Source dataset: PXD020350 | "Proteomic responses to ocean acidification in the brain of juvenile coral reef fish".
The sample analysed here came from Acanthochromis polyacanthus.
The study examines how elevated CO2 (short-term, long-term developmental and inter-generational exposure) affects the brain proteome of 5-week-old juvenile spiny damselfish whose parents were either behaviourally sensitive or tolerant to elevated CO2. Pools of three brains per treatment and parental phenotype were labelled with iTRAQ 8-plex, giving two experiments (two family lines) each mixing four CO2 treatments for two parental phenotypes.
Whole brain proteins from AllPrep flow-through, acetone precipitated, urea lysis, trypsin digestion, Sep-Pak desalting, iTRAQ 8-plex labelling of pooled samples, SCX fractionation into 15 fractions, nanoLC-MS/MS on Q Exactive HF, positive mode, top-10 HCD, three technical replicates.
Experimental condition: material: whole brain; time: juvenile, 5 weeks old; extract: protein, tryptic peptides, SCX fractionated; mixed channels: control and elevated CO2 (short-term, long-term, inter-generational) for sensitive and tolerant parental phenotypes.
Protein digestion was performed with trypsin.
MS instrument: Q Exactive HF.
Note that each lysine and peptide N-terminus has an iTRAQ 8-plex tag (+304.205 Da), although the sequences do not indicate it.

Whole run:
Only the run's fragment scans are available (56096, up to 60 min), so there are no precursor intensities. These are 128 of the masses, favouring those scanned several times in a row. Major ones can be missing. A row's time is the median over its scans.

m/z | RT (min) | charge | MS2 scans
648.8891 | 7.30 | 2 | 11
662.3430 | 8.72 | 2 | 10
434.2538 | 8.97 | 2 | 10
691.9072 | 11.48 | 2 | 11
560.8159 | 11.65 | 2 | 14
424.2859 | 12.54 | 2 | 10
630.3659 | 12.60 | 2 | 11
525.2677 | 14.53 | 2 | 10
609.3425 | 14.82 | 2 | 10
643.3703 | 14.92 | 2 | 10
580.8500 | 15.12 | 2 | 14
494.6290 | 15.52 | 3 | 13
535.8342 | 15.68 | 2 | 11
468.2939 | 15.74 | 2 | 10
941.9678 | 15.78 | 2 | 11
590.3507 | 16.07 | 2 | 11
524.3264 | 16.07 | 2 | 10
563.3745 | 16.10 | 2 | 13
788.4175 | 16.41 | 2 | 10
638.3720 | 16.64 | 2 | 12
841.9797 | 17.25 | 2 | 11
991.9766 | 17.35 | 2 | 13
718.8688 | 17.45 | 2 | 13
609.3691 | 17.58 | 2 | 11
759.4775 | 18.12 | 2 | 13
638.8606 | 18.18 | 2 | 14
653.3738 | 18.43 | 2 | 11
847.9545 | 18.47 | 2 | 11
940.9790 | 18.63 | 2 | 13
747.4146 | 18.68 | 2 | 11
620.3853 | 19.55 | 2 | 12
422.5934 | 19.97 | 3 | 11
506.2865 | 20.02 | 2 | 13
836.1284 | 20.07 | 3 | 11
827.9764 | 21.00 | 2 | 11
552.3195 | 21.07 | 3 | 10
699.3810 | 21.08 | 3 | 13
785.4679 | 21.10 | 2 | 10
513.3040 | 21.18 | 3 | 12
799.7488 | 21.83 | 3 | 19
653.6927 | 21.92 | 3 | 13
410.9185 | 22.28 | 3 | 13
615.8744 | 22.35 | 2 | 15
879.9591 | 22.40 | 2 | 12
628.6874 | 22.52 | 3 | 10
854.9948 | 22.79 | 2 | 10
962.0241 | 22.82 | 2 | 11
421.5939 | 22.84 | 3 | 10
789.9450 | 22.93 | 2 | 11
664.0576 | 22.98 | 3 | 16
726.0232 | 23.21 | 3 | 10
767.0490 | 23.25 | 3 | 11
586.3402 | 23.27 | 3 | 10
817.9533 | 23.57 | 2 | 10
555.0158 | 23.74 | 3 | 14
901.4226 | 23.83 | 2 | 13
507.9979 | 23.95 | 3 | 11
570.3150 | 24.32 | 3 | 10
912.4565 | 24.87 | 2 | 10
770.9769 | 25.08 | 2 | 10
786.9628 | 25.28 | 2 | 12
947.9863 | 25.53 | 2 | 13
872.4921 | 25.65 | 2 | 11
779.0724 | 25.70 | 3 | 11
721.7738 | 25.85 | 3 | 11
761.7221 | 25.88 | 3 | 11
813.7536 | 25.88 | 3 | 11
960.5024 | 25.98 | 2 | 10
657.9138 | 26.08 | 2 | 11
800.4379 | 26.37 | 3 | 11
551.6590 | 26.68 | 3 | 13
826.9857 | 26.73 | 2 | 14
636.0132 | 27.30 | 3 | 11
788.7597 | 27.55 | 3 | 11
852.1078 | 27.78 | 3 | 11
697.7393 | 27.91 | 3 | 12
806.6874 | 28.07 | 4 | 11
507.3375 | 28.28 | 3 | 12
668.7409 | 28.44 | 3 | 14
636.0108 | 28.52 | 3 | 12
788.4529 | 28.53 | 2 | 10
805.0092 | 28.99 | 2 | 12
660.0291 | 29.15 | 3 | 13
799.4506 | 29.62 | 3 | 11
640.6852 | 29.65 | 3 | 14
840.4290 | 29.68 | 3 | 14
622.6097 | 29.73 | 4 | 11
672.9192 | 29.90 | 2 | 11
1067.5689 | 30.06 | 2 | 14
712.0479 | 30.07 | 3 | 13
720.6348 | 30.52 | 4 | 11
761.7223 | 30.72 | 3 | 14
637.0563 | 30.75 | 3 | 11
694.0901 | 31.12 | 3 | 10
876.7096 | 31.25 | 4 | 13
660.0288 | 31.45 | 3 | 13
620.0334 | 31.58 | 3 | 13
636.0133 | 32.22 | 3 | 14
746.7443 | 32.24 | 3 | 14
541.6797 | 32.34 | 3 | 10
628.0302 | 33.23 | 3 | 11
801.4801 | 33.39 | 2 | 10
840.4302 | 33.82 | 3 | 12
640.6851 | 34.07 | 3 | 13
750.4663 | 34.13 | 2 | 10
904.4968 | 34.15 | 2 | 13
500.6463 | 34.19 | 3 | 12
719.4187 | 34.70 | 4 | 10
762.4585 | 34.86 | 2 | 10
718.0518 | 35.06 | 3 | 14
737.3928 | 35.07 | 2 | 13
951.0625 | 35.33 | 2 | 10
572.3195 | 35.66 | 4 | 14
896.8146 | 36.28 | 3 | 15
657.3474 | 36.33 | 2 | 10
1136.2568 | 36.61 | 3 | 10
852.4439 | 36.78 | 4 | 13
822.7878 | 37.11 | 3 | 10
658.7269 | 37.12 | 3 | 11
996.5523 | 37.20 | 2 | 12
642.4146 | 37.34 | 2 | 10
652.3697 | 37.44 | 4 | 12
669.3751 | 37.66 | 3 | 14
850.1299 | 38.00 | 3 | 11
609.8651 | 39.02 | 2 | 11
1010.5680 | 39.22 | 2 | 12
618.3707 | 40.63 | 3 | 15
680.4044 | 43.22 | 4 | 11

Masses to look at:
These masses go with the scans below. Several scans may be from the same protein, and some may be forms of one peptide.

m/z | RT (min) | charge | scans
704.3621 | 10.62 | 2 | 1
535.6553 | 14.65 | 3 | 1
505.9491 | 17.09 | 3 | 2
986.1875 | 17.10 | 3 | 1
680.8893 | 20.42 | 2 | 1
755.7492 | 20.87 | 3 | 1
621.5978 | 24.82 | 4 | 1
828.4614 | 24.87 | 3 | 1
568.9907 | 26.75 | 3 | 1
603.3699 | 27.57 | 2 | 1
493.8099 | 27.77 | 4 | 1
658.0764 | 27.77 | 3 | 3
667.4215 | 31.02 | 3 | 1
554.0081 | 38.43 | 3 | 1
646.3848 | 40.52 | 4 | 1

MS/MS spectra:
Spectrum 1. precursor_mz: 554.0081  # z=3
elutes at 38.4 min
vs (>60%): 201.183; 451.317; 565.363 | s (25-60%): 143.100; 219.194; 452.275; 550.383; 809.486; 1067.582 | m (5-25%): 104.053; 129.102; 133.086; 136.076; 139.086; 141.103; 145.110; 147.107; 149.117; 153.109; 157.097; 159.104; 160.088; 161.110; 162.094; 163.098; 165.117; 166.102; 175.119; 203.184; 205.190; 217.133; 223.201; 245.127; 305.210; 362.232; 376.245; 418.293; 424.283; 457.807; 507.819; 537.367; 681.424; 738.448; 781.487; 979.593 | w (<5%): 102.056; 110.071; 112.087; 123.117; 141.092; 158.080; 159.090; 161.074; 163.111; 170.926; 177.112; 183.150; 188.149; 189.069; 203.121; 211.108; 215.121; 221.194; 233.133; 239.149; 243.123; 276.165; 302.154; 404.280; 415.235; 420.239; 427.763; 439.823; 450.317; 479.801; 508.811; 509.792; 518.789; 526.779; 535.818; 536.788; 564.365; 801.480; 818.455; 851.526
Candidate: FIPFIGMVK 99%
Annotation: 104.053 [M immonium]; 302.154 [int. IGM]; 305.210 [cleaved tag]; 415.235 [int. PFIG]; 424.283 [a1]; 451.317 [y1]; 452.275 [b1]; 537.367 [a2]; 550.383 [y2]; 565.363 [b2]; 681.424 [y3]; 738.448 [y4]; 781.487 [a4]; 809.486 [b4]; 851.526 [y5]; 979.593 [b6]

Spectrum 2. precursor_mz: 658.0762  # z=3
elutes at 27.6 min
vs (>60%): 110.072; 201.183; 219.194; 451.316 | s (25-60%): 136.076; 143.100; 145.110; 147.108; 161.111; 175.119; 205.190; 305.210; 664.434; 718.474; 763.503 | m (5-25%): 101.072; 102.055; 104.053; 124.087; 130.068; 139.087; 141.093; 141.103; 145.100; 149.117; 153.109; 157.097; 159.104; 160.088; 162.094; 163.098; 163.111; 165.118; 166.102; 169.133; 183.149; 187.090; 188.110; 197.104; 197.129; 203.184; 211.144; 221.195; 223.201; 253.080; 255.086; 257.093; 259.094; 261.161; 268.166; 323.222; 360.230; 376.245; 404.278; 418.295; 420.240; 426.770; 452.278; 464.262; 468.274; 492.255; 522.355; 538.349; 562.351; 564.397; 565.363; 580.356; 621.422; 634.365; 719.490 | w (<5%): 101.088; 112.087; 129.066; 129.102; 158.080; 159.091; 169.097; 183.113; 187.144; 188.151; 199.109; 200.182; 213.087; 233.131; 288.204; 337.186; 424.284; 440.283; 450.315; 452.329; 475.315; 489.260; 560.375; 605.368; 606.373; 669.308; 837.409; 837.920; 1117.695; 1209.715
Candidate: FLVVPLGSHPVAK 99%
Annotation: 110.072 [H immonium]; 268.166 [int. PLG]; 305.210 [cleaved tag]; 424.284 [a1]; 451.316 [y1]; 452.278 [b1]; 492.255 [int. PLGSH]; 522.355 [y2]; 565.363 [b2]; 605.368 [y9^2+]; 621.422 [y3]; 664.434 [b3]; 718.474 [y4]; 763.503 [b4]; 1117.695 [b8]; 1209.715 [y9]

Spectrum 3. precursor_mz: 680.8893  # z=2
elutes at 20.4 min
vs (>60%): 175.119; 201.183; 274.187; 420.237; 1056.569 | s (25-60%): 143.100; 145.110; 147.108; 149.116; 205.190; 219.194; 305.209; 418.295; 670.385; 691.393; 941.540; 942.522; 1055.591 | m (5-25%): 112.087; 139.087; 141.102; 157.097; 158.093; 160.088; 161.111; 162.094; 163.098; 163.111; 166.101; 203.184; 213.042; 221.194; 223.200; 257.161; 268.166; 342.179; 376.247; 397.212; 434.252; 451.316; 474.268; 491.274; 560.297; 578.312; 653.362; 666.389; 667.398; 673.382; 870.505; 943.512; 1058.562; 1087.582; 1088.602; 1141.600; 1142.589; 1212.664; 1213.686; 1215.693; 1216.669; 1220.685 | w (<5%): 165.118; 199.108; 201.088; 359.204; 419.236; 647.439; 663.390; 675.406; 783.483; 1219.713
Candidate: DASLPVAEVR 99%
Annotation: 112.087 [R-NH3 immonium]; 158.093 [y1-NH3]; 175.119 [y1]; 257.161 [y2-NH3]; 268.166 [int. PVA]; 274.187 [y2]; 420.237 [b1]; 474.268 [y4]; 491.274 [b2]; 560.297 [b3-H2O]; 578.312 [b3]; 653.362 [y6-NH3]; 670.385 [y6]; 673.382 [b4-H2O]; 691.393 [b4]; 783.483 [y7]; 870.505 [y8]; 941.540 [y9]; 1087.582 [b8]

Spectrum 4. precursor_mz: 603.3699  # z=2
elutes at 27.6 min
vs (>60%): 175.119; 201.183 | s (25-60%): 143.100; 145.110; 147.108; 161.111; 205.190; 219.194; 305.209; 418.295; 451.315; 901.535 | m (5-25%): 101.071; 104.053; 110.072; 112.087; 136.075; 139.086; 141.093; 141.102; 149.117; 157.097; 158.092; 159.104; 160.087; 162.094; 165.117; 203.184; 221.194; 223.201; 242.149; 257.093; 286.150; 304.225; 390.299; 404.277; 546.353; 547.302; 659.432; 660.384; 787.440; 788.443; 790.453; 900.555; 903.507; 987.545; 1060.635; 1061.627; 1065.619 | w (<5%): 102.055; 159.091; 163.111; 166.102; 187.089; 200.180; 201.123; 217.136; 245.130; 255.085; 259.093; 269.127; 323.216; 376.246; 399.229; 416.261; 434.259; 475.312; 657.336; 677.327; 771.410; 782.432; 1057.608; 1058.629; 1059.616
Candidate: LQIMLQR 95%
Annotation: 101.071 [Q immonium]; 104.053 [M immonium]; 112.087 [R-NH3 immonium]; 158.092 [y1-NH3]; 175.119 [y1]; 286.150 [y2-NH3]; 305.209 [cleaved tag]; 390.299 [a1]; 399.229 [y3-NH3]; 416.261 [y3]; 418.295 [b1]; 546.353 [b2]; 547.302 [y4]; 659.432 [b3]; 660.384 [y5]; 771.410 [y6-NH3]; 788.443 [y6]

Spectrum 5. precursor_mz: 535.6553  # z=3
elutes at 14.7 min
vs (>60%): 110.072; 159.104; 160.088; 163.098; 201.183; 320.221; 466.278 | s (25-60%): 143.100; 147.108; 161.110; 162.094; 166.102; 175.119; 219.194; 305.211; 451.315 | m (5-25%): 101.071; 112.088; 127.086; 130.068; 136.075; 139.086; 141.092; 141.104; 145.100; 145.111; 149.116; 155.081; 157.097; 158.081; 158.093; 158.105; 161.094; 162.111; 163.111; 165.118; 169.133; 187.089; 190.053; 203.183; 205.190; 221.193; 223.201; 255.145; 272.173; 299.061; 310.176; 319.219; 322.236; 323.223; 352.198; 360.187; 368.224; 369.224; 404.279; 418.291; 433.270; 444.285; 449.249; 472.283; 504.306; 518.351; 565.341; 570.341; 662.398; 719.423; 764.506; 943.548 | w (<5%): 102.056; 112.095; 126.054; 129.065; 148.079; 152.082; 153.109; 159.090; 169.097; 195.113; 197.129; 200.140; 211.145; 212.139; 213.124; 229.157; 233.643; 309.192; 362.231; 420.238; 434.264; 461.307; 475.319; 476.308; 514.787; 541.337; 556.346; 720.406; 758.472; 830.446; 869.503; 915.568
Candidate: RPSLQGPVPPPR 99%
Annotation: 101.071 [Q immonium]; 112.088 [R-NH3 immonium]; 158.093 [y1-NH3]; 175.119 [y1]; 233.643 [y4^2+]; 255.145 [y2-NH3]; 272.173 [y2]; 305.211 [cleaved tag]; 352.198 [y3-NH3]; 369.224 [y3]; 449.249 [y4-NH3]; 461.307 [b1]; 466.278 [y4]; 472.283 [b6^2+]; 541.337 [b2-NH3]; 565.341 [y5]; 570.341 [b8^2+]; 662.398 [y6]; 719.423 [y7]; 758.472 [b4]; 830.446 [y8-NH3]; 869.503 [b5-NH3]; 915.568 [a6]; 943.548 [b6]

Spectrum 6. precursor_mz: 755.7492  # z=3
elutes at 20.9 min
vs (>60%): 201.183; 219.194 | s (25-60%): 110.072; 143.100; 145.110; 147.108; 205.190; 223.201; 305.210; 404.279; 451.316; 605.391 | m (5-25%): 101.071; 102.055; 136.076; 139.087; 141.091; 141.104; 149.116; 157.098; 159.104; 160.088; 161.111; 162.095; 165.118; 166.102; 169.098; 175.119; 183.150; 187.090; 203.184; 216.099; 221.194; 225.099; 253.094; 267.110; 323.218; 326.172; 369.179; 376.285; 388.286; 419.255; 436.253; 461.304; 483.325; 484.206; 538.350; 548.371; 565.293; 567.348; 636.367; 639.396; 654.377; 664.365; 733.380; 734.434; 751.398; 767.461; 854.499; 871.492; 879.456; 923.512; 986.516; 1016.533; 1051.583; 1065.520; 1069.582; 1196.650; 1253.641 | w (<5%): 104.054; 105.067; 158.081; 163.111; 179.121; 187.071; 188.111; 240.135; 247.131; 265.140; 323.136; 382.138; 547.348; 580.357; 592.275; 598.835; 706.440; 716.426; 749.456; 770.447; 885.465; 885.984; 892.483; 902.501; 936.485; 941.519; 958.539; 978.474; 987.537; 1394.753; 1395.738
Candidate: VYSLSSQPIDHEGPK 99%
Annotation: 101.071 [Q immonium]; 102.055 [E immonium]; 110.072 [H immonium]; 136.076 [Y immonium]; 305.210 [cleaved tag]; 326.172 [int. PID]; 376.285 [a1]; 382.138 [int. DHE]; 404.279 [b1]; 436.253 [y5^2+]; 451.316 [y1]; 548.371 [y2]; 567.348 [b2]; 592.275 [int. PIDHE]; 598.835 [y8^2+]; 605.391 [y3]; 636.367 [b3-H2O]; 654.377 [b3]; 716.426 [y4-H2O]; 734.434 [y4]; 749.456 [b4-H2O]; 767.461 [b4]; 854.499 [b5]; 871.492 [y5]; 923.512 [b6-H2O]; 941.519 [b6]; 986.516 [y6]; 1051.583 [b7-H2O]; 1069.582 [b7]; 1196.650 [y8]; 1394.753 [b10]
Apparently also in the isolation window: MEVSQGESSVKPAAEDMTSK (4+), giving 538.350 [y2]; 565.293 [b2]; 639.396 [y3]; 664.365 [b3]; 751.398 [b4]; 879.456 [b5]; 885.465 [y5]; 1065.520 [b7]; 1253.641 [y9]

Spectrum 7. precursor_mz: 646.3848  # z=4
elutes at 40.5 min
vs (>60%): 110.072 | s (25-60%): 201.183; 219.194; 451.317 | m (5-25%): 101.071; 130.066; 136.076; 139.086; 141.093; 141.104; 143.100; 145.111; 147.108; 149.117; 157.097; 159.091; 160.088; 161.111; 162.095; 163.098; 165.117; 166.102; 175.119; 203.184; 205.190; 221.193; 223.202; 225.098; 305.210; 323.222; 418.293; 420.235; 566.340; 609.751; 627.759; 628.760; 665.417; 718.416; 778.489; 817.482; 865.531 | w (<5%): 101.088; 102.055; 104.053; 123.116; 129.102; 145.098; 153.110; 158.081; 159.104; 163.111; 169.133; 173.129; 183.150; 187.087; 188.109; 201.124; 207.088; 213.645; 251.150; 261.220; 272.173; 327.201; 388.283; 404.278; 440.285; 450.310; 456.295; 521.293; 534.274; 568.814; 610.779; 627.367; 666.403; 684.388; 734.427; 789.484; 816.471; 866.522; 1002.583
Candidate: IWNVHSVLNVLHSLVDK as its M+1 isotope 99%
Annotation: 110.072 [H immonium]; 159.091 [W immonium]; 305.210 [cleaved tag]; 327.201 [int. VLN]; 418.293 [b1]; 440.285 [int. LNVL]; 451.317 [y1]; 521.293 [b6^2+]; 566.340 [y2]; 627.367 [b8^2+]; 665.417 [y3]; 684.388 [b9^2+]; 718.416 [b3]; 778.489 [y4]; 789.484 [a4]; 817.482 [b4]; 865.531 [y5]; 1002.583 [y6]

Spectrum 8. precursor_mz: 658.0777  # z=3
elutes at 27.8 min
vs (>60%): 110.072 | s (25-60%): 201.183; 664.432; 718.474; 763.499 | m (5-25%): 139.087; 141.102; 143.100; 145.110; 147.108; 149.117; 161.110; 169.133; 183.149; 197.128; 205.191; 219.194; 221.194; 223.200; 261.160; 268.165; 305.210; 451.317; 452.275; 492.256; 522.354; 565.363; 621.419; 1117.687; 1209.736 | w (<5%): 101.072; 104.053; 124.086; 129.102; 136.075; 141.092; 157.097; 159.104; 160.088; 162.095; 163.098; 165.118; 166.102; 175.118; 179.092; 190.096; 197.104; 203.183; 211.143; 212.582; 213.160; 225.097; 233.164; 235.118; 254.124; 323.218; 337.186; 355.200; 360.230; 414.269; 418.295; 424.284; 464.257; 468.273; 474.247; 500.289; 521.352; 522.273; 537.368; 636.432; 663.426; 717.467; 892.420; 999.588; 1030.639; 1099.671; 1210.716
The same precursor as scan 2 and at about the same time. Recurring here: scan 2's b2, b3, b4, b8, y1, y2, y3 and y4.
Candidate: FLVVPLGSHPVAK 99%
Annotation: 110.072 [H immonium]; 169.133 [int. VP-CO]; 183.149 [int. PL-CO]; 197.104 [int. SH-CO]; 197.128 [int. VP]; 211.143 [int. PL]; 213.160 [int. LV]; 225.097 [int. SH]; 235.118 [int. HP]; 268.165 [int. PLG]; 305.210 [cleaved tag]; 424.284 [a1]; 451.317 [y1]; 452.275 [b1]; 492.256 [int. PLGSH]; 522.354 [y2]; 537.368 [a2]; 565.363 [b2]; 621.419 [y3]; 636.432 [a3]; 664.432 [b3]; 718.474 [y4]; 763.499 [b4]; 999.588 [y7]; 1099.671 [b8-H2O]; 1117.687 [b8]

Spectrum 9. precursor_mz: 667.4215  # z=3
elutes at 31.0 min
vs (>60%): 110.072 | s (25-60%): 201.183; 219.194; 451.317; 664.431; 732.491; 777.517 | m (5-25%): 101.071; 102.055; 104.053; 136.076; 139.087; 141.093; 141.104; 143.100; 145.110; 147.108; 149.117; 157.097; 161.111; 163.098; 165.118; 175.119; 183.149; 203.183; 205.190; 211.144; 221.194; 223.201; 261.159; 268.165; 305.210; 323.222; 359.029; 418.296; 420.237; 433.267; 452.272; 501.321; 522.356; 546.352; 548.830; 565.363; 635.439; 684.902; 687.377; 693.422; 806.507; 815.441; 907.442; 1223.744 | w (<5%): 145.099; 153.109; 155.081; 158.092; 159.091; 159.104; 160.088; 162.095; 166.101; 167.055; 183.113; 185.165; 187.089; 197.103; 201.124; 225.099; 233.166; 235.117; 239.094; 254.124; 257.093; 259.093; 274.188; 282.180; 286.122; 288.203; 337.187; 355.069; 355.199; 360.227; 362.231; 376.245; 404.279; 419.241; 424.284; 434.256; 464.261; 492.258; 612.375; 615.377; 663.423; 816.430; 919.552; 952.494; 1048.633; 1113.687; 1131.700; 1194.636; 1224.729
Candidate: FLVIPIGSHPLAK 99%
Annotation: 110.072 [H immonium]; 268.165 [int. PIG]; 282.180 [int. PLA]; 305.210 [cleaved tag]; 355.199 [int. PIGS]; 419.241 [int. HPLA]; 424.284 [a1]; 451.317 [y1]; 492.258 [int. PIGSH]; 522.356 [y2]; 565.363 [b2]; 612.375 [y9^2+]; 635.439 [y3]; 664.431 [b3]; 732.491 [y4]; 777.517 [b4]; 1113.687 [b8-H2O]; 1131.700 [b8]; 1223.744 [y9]

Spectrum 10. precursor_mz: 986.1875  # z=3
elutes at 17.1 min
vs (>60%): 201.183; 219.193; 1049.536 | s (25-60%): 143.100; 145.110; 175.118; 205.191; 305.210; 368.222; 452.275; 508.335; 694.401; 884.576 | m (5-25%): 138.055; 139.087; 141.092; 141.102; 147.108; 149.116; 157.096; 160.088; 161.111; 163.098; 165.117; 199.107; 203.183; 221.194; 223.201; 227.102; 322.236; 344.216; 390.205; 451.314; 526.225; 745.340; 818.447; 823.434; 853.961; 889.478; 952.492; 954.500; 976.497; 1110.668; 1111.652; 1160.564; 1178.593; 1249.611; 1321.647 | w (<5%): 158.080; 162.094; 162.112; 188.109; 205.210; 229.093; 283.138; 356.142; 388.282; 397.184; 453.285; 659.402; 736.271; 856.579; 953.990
Candidate: not identified

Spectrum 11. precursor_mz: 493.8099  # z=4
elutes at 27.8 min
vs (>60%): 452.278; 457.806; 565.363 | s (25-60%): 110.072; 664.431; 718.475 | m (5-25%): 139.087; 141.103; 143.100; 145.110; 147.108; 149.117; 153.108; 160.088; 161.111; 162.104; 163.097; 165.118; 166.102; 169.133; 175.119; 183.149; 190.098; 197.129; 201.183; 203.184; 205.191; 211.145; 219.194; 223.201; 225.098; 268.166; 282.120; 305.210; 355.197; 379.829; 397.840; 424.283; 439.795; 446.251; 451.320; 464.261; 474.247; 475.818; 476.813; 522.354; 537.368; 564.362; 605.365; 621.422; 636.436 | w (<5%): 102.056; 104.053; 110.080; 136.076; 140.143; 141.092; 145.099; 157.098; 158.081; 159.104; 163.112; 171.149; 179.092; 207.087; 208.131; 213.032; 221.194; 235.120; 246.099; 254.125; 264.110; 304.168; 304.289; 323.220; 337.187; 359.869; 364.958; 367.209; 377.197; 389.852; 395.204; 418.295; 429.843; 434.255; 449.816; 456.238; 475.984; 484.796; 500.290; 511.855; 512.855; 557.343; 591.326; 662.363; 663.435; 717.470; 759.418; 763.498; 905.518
Same neutral mass as scan 8, at another charge and at about the same time. Recurring here: scan 8's b1, b2, b3, b4, y1, y2, y3 and y4.
Candidate: FLVVPLGSHPVAK 99%
Annotation: 110.072 [H immonium]; 264.110 [int. GSH-H2O]; 268.166 [int. PLG]; 282.120 [int. GSH]; 305.210 [cleaved tag]; 355.197 [int. PLGS]; 395.204 [int. LGSH]; 424.283 [a1]; 451.320 [y1]; 452.278 [b1]; 522.354 [y2]; 537.368 [a2]; 565.363 [b2]; 605.365 [y9^2+]; 621.422 [y3]; 636.436 [a3]; 664.431 [b3]; 718.475 [y4]; 763.498 [b4]

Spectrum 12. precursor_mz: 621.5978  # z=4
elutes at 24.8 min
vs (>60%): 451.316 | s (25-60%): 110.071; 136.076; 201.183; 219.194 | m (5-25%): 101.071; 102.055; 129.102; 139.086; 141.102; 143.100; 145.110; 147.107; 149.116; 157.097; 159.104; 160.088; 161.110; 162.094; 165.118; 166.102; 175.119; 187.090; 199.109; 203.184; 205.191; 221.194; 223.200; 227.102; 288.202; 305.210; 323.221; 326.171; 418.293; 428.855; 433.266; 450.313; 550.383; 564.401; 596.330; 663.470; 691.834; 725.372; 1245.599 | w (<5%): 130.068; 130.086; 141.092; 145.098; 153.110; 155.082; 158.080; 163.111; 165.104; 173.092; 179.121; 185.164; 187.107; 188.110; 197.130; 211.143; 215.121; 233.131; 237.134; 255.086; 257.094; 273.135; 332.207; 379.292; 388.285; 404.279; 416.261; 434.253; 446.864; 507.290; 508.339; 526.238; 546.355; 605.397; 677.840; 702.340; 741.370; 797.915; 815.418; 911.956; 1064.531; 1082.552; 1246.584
Candidate: QYEQQTYHVIPEVIK 99%
Annotation: 101.071 [Q immonium]; 102.055 [E immonium]; 110.071 [H immonium]; 136.076 [Y immonium]; 305.210 [cleaved tag]; 326.171 [int. PEV]; 433.266 [b1]; 451.316 [y1]; 564.401 [y2]; 596.330 [b2]; 663.470 [y3]; 691.834 [b8^2+]; 725.372 [b3]; 741.370 [b9^2+]; 797.915 [b10^2+]; 1064.531 [b6-H2O]; 1082.552 [b6]; 1245.599 [b7]

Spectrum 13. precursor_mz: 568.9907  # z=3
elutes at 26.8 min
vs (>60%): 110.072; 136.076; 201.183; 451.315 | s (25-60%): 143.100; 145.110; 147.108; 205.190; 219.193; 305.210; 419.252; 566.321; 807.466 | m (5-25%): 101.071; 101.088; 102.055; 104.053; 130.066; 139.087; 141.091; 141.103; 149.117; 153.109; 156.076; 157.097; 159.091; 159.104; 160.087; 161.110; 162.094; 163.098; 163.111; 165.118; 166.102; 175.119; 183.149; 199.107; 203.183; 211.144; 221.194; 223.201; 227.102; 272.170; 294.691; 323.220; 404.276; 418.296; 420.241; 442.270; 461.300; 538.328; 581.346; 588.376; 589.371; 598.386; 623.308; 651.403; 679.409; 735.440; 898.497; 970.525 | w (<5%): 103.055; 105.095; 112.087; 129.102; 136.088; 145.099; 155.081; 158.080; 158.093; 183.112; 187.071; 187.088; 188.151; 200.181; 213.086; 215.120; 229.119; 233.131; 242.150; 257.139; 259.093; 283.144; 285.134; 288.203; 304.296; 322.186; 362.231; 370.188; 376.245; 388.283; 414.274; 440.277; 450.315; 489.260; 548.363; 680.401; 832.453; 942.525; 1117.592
Candidate: NFLQYFHK 99%
Annotation: 101.071 [Q immonium]; 110.072 [H immonium]; 136.076 [Y immonium]; 294.691 [y2^2+]; 305.210 [cleaved tag]; 419.252 [b1]; 451.315 [y1]; 538.328 [a2]; 566.321 [b2]; 588.376 [y2]; 651.403 [a3]; 679.409 [b3]; 735.440 [y3]; 807.466 [b4]; 898.497 [y4]; 942.525 [a5]; 970.525 [b5]; 1117.592 [b6]

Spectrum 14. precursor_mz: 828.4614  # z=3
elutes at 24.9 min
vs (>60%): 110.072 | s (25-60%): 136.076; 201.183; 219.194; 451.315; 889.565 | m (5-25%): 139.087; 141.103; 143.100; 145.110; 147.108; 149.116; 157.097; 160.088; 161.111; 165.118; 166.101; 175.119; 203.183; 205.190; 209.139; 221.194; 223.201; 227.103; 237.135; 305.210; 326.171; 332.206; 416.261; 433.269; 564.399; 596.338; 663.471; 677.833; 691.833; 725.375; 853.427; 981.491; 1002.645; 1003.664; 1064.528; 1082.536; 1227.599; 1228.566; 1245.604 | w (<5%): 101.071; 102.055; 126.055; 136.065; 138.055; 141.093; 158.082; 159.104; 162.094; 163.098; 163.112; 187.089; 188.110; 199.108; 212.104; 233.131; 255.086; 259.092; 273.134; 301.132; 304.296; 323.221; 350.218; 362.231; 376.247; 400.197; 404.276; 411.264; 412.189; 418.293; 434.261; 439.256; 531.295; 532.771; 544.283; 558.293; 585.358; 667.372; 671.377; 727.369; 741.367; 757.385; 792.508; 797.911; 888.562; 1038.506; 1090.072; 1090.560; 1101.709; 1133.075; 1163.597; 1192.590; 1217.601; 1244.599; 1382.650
Same neutral mass as scan 12, in a different charge state and at about the same time. The peaks in common include scan 12's b6, b7, b8^2+, b9^2+, b10^2+, y1, y2 and y3.
Candidate: QYEQQTYHVIPEVIK 99%
Annotation: 101.071 [Q immonium]; 102.055 [E immonium]; 110.072 [H immonium]; 136.076 [Y immonium]; 199.108 [int. PE-CO]; 209.139 [int. HV-CO]; 227.103 [int. PE]; 237.135 [int. HV]; 305.210 [cleaved tag]; 326.171 [int. PEV]; 350.218 [int. HVI]; 400.197 [int. YHV]; 433.269 [b1]; 439.256 [int. VIPE]; 451.315 [y1]; 564.399 [y2]; 596.338 [b2]; 663.471 [y3]; 691.833 [b8^2+]; 725.375 [b3]; 741.367 [b9^2+]; 792.508 [y4]; 797.911 [b10^2+]; 853.427 [b4]; 889.565 [y5]; 981.491 [b5]; 1002.645 [y6]; 1064.528 [b6-H2O]; 1082.536 [b6]; 1101.709 [y7]; 1217.601 [a7]; 1227.599 [b7-H2O]; 1228.566 [b7-NH3]; 1245.604 [b7]; 1382.650 [b8]

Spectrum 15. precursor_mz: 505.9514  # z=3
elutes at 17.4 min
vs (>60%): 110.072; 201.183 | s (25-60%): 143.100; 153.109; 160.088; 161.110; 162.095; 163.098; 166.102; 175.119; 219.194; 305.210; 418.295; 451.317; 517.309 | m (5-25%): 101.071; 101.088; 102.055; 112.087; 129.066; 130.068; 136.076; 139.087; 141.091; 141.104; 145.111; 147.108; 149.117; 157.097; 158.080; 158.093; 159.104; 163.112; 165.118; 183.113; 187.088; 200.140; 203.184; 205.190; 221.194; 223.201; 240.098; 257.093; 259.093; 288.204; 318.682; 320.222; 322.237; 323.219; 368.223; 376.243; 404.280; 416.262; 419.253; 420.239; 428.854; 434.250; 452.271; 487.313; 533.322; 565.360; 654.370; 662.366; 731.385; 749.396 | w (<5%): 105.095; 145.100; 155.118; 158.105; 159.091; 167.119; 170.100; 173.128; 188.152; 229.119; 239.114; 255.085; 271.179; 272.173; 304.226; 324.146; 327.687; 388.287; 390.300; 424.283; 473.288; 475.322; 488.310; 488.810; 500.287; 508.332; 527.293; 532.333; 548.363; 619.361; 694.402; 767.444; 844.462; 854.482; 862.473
Candidate: IDESIHTQLR 99%
Annotation: 101.071 [Q immonium]; 102.055 [E immonium]; 110.072 [H immonium]; 112.087 [R-NH3 immonium]; 158.093 [y1-NH3]; 175.119 [y1]; 271.179 [y2-NH3]; 288.204 [y2]; 305.210 [cleaved tag]; 318.682 [y5-H2O^2+]; 327.687 [y5^2+]; 390.300 [a1]; 416.262 [y3]; 418.295 [b1]; 517.309 [y4]; 533.322 [b2]; 654.370 [y5]; 662.366 [b3]; 731.385 [b4-H2O]; 749.396 [b4]; 767.444 [y6]; 844.462 [b5-H2O]; 854.482 [y7]; 862.473 [b5]

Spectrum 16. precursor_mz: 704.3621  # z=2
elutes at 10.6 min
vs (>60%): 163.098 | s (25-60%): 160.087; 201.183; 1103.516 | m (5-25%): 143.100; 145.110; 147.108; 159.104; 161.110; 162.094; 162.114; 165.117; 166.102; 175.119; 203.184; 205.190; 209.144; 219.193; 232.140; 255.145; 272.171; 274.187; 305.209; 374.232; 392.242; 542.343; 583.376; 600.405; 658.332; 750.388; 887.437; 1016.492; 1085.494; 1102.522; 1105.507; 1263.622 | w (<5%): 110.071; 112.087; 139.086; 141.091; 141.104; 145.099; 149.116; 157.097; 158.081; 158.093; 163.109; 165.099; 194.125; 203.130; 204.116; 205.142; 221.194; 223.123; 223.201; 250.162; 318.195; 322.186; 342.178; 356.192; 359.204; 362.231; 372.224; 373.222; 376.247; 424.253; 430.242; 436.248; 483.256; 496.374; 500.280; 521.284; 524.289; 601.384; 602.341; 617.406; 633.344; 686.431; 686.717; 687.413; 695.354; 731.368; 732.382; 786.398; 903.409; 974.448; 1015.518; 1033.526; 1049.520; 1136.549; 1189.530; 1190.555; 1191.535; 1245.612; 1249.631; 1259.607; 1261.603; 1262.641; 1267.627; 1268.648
Candidate: SETQPMASPR 90%
Annotation: 112.087 [R-NH3 immonium]; 158.093 [y1-NH3]; 175.119 [y1]; 255.145 [y2-NH3]; 272.171 [y2]; 342.178 [y3-NH3]; 359.204 [y3]; 392.242 [b1]; 430.242 [y4]; 521.284 [b2]; 658.332 [y6]; 695.354 [p-H2O^2+]; 732.382 [b4-H2O]; 750.388 [b4]; 786.398 [y7]; 887.437 [y8]; 1016.492 [y9]; 1049.520 [b7]; 1136.549 [b8]

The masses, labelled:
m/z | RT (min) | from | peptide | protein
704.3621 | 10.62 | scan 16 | SETQPMASPR | Phosphofurin acidic cluster sorting protein 1 (A0A3Q1FJM6)
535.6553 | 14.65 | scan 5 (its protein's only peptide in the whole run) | RPSLQGPVPPPR | Centrin, EF-hand protein, 2 (A0A3Q1FF53) (rests on one peptide)
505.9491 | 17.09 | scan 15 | IDESIHTQLR | EIF3L
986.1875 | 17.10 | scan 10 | unknown | -
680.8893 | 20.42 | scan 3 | DASLPVAEVR | Phosphofurin acidic cluster sorting protein 1 (A0A3Q1FJM6)
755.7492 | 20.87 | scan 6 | VYSLSSQPIDHEGPK | Phosphofurin acidic cluster sorting protein 1 (A0A3Q1FJM6)
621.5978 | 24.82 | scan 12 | QYEQQTYHVIPEVIK | EIF3L
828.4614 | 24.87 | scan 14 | QYEQQTYHVIPEVIK | EIF3L
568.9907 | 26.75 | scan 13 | NFLQYFHK | EIF3L
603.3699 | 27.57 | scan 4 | LQIMLQR | Phosphofurin acidic cluster sorting protein 1 (A0A3Q1FJM6)
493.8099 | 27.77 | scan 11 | FLVVPLGSHPVAK | Phosphofurin acidic cluster sorting protein 1 (A0A3Q1FJM6)
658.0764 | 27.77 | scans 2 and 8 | FLVVPLGSHPVAK | Phosphofurin acidic cluster sorting protein 1 (A0A3Q1FJM6)
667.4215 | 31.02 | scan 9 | FLVIPIGSHPLAK | a variant or close relative of Phosphofurin acidic cluster sorting protein 1 (A0A3Q1FJM6)
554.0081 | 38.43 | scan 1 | FIPFIGMVK | a variant or close relative of Phosphofurin acidic cluster sorting protein 1 (A0A3Q1FJM6)
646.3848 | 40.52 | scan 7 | IWNVHSVLNVLHSLVDK as its M+1 isotope | EIF3L

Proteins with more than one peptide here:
- Scans 1, 2, 3, 4, 6, 8, 9, 11 and 16: 7 peptides of Phosphofurin acidic cluster sorting protein 1 (A0A3Q1FJM6) or of its close relatives.
- Scans 7, 12, 13, 14 and 15: 4 peptides of Eukaryotic translation initiation factor 3 subunit L (EIF3L, A0A3Q1FLX6). These scans cover residues 34-56, 216-232 and 377-386 of its 572 residues.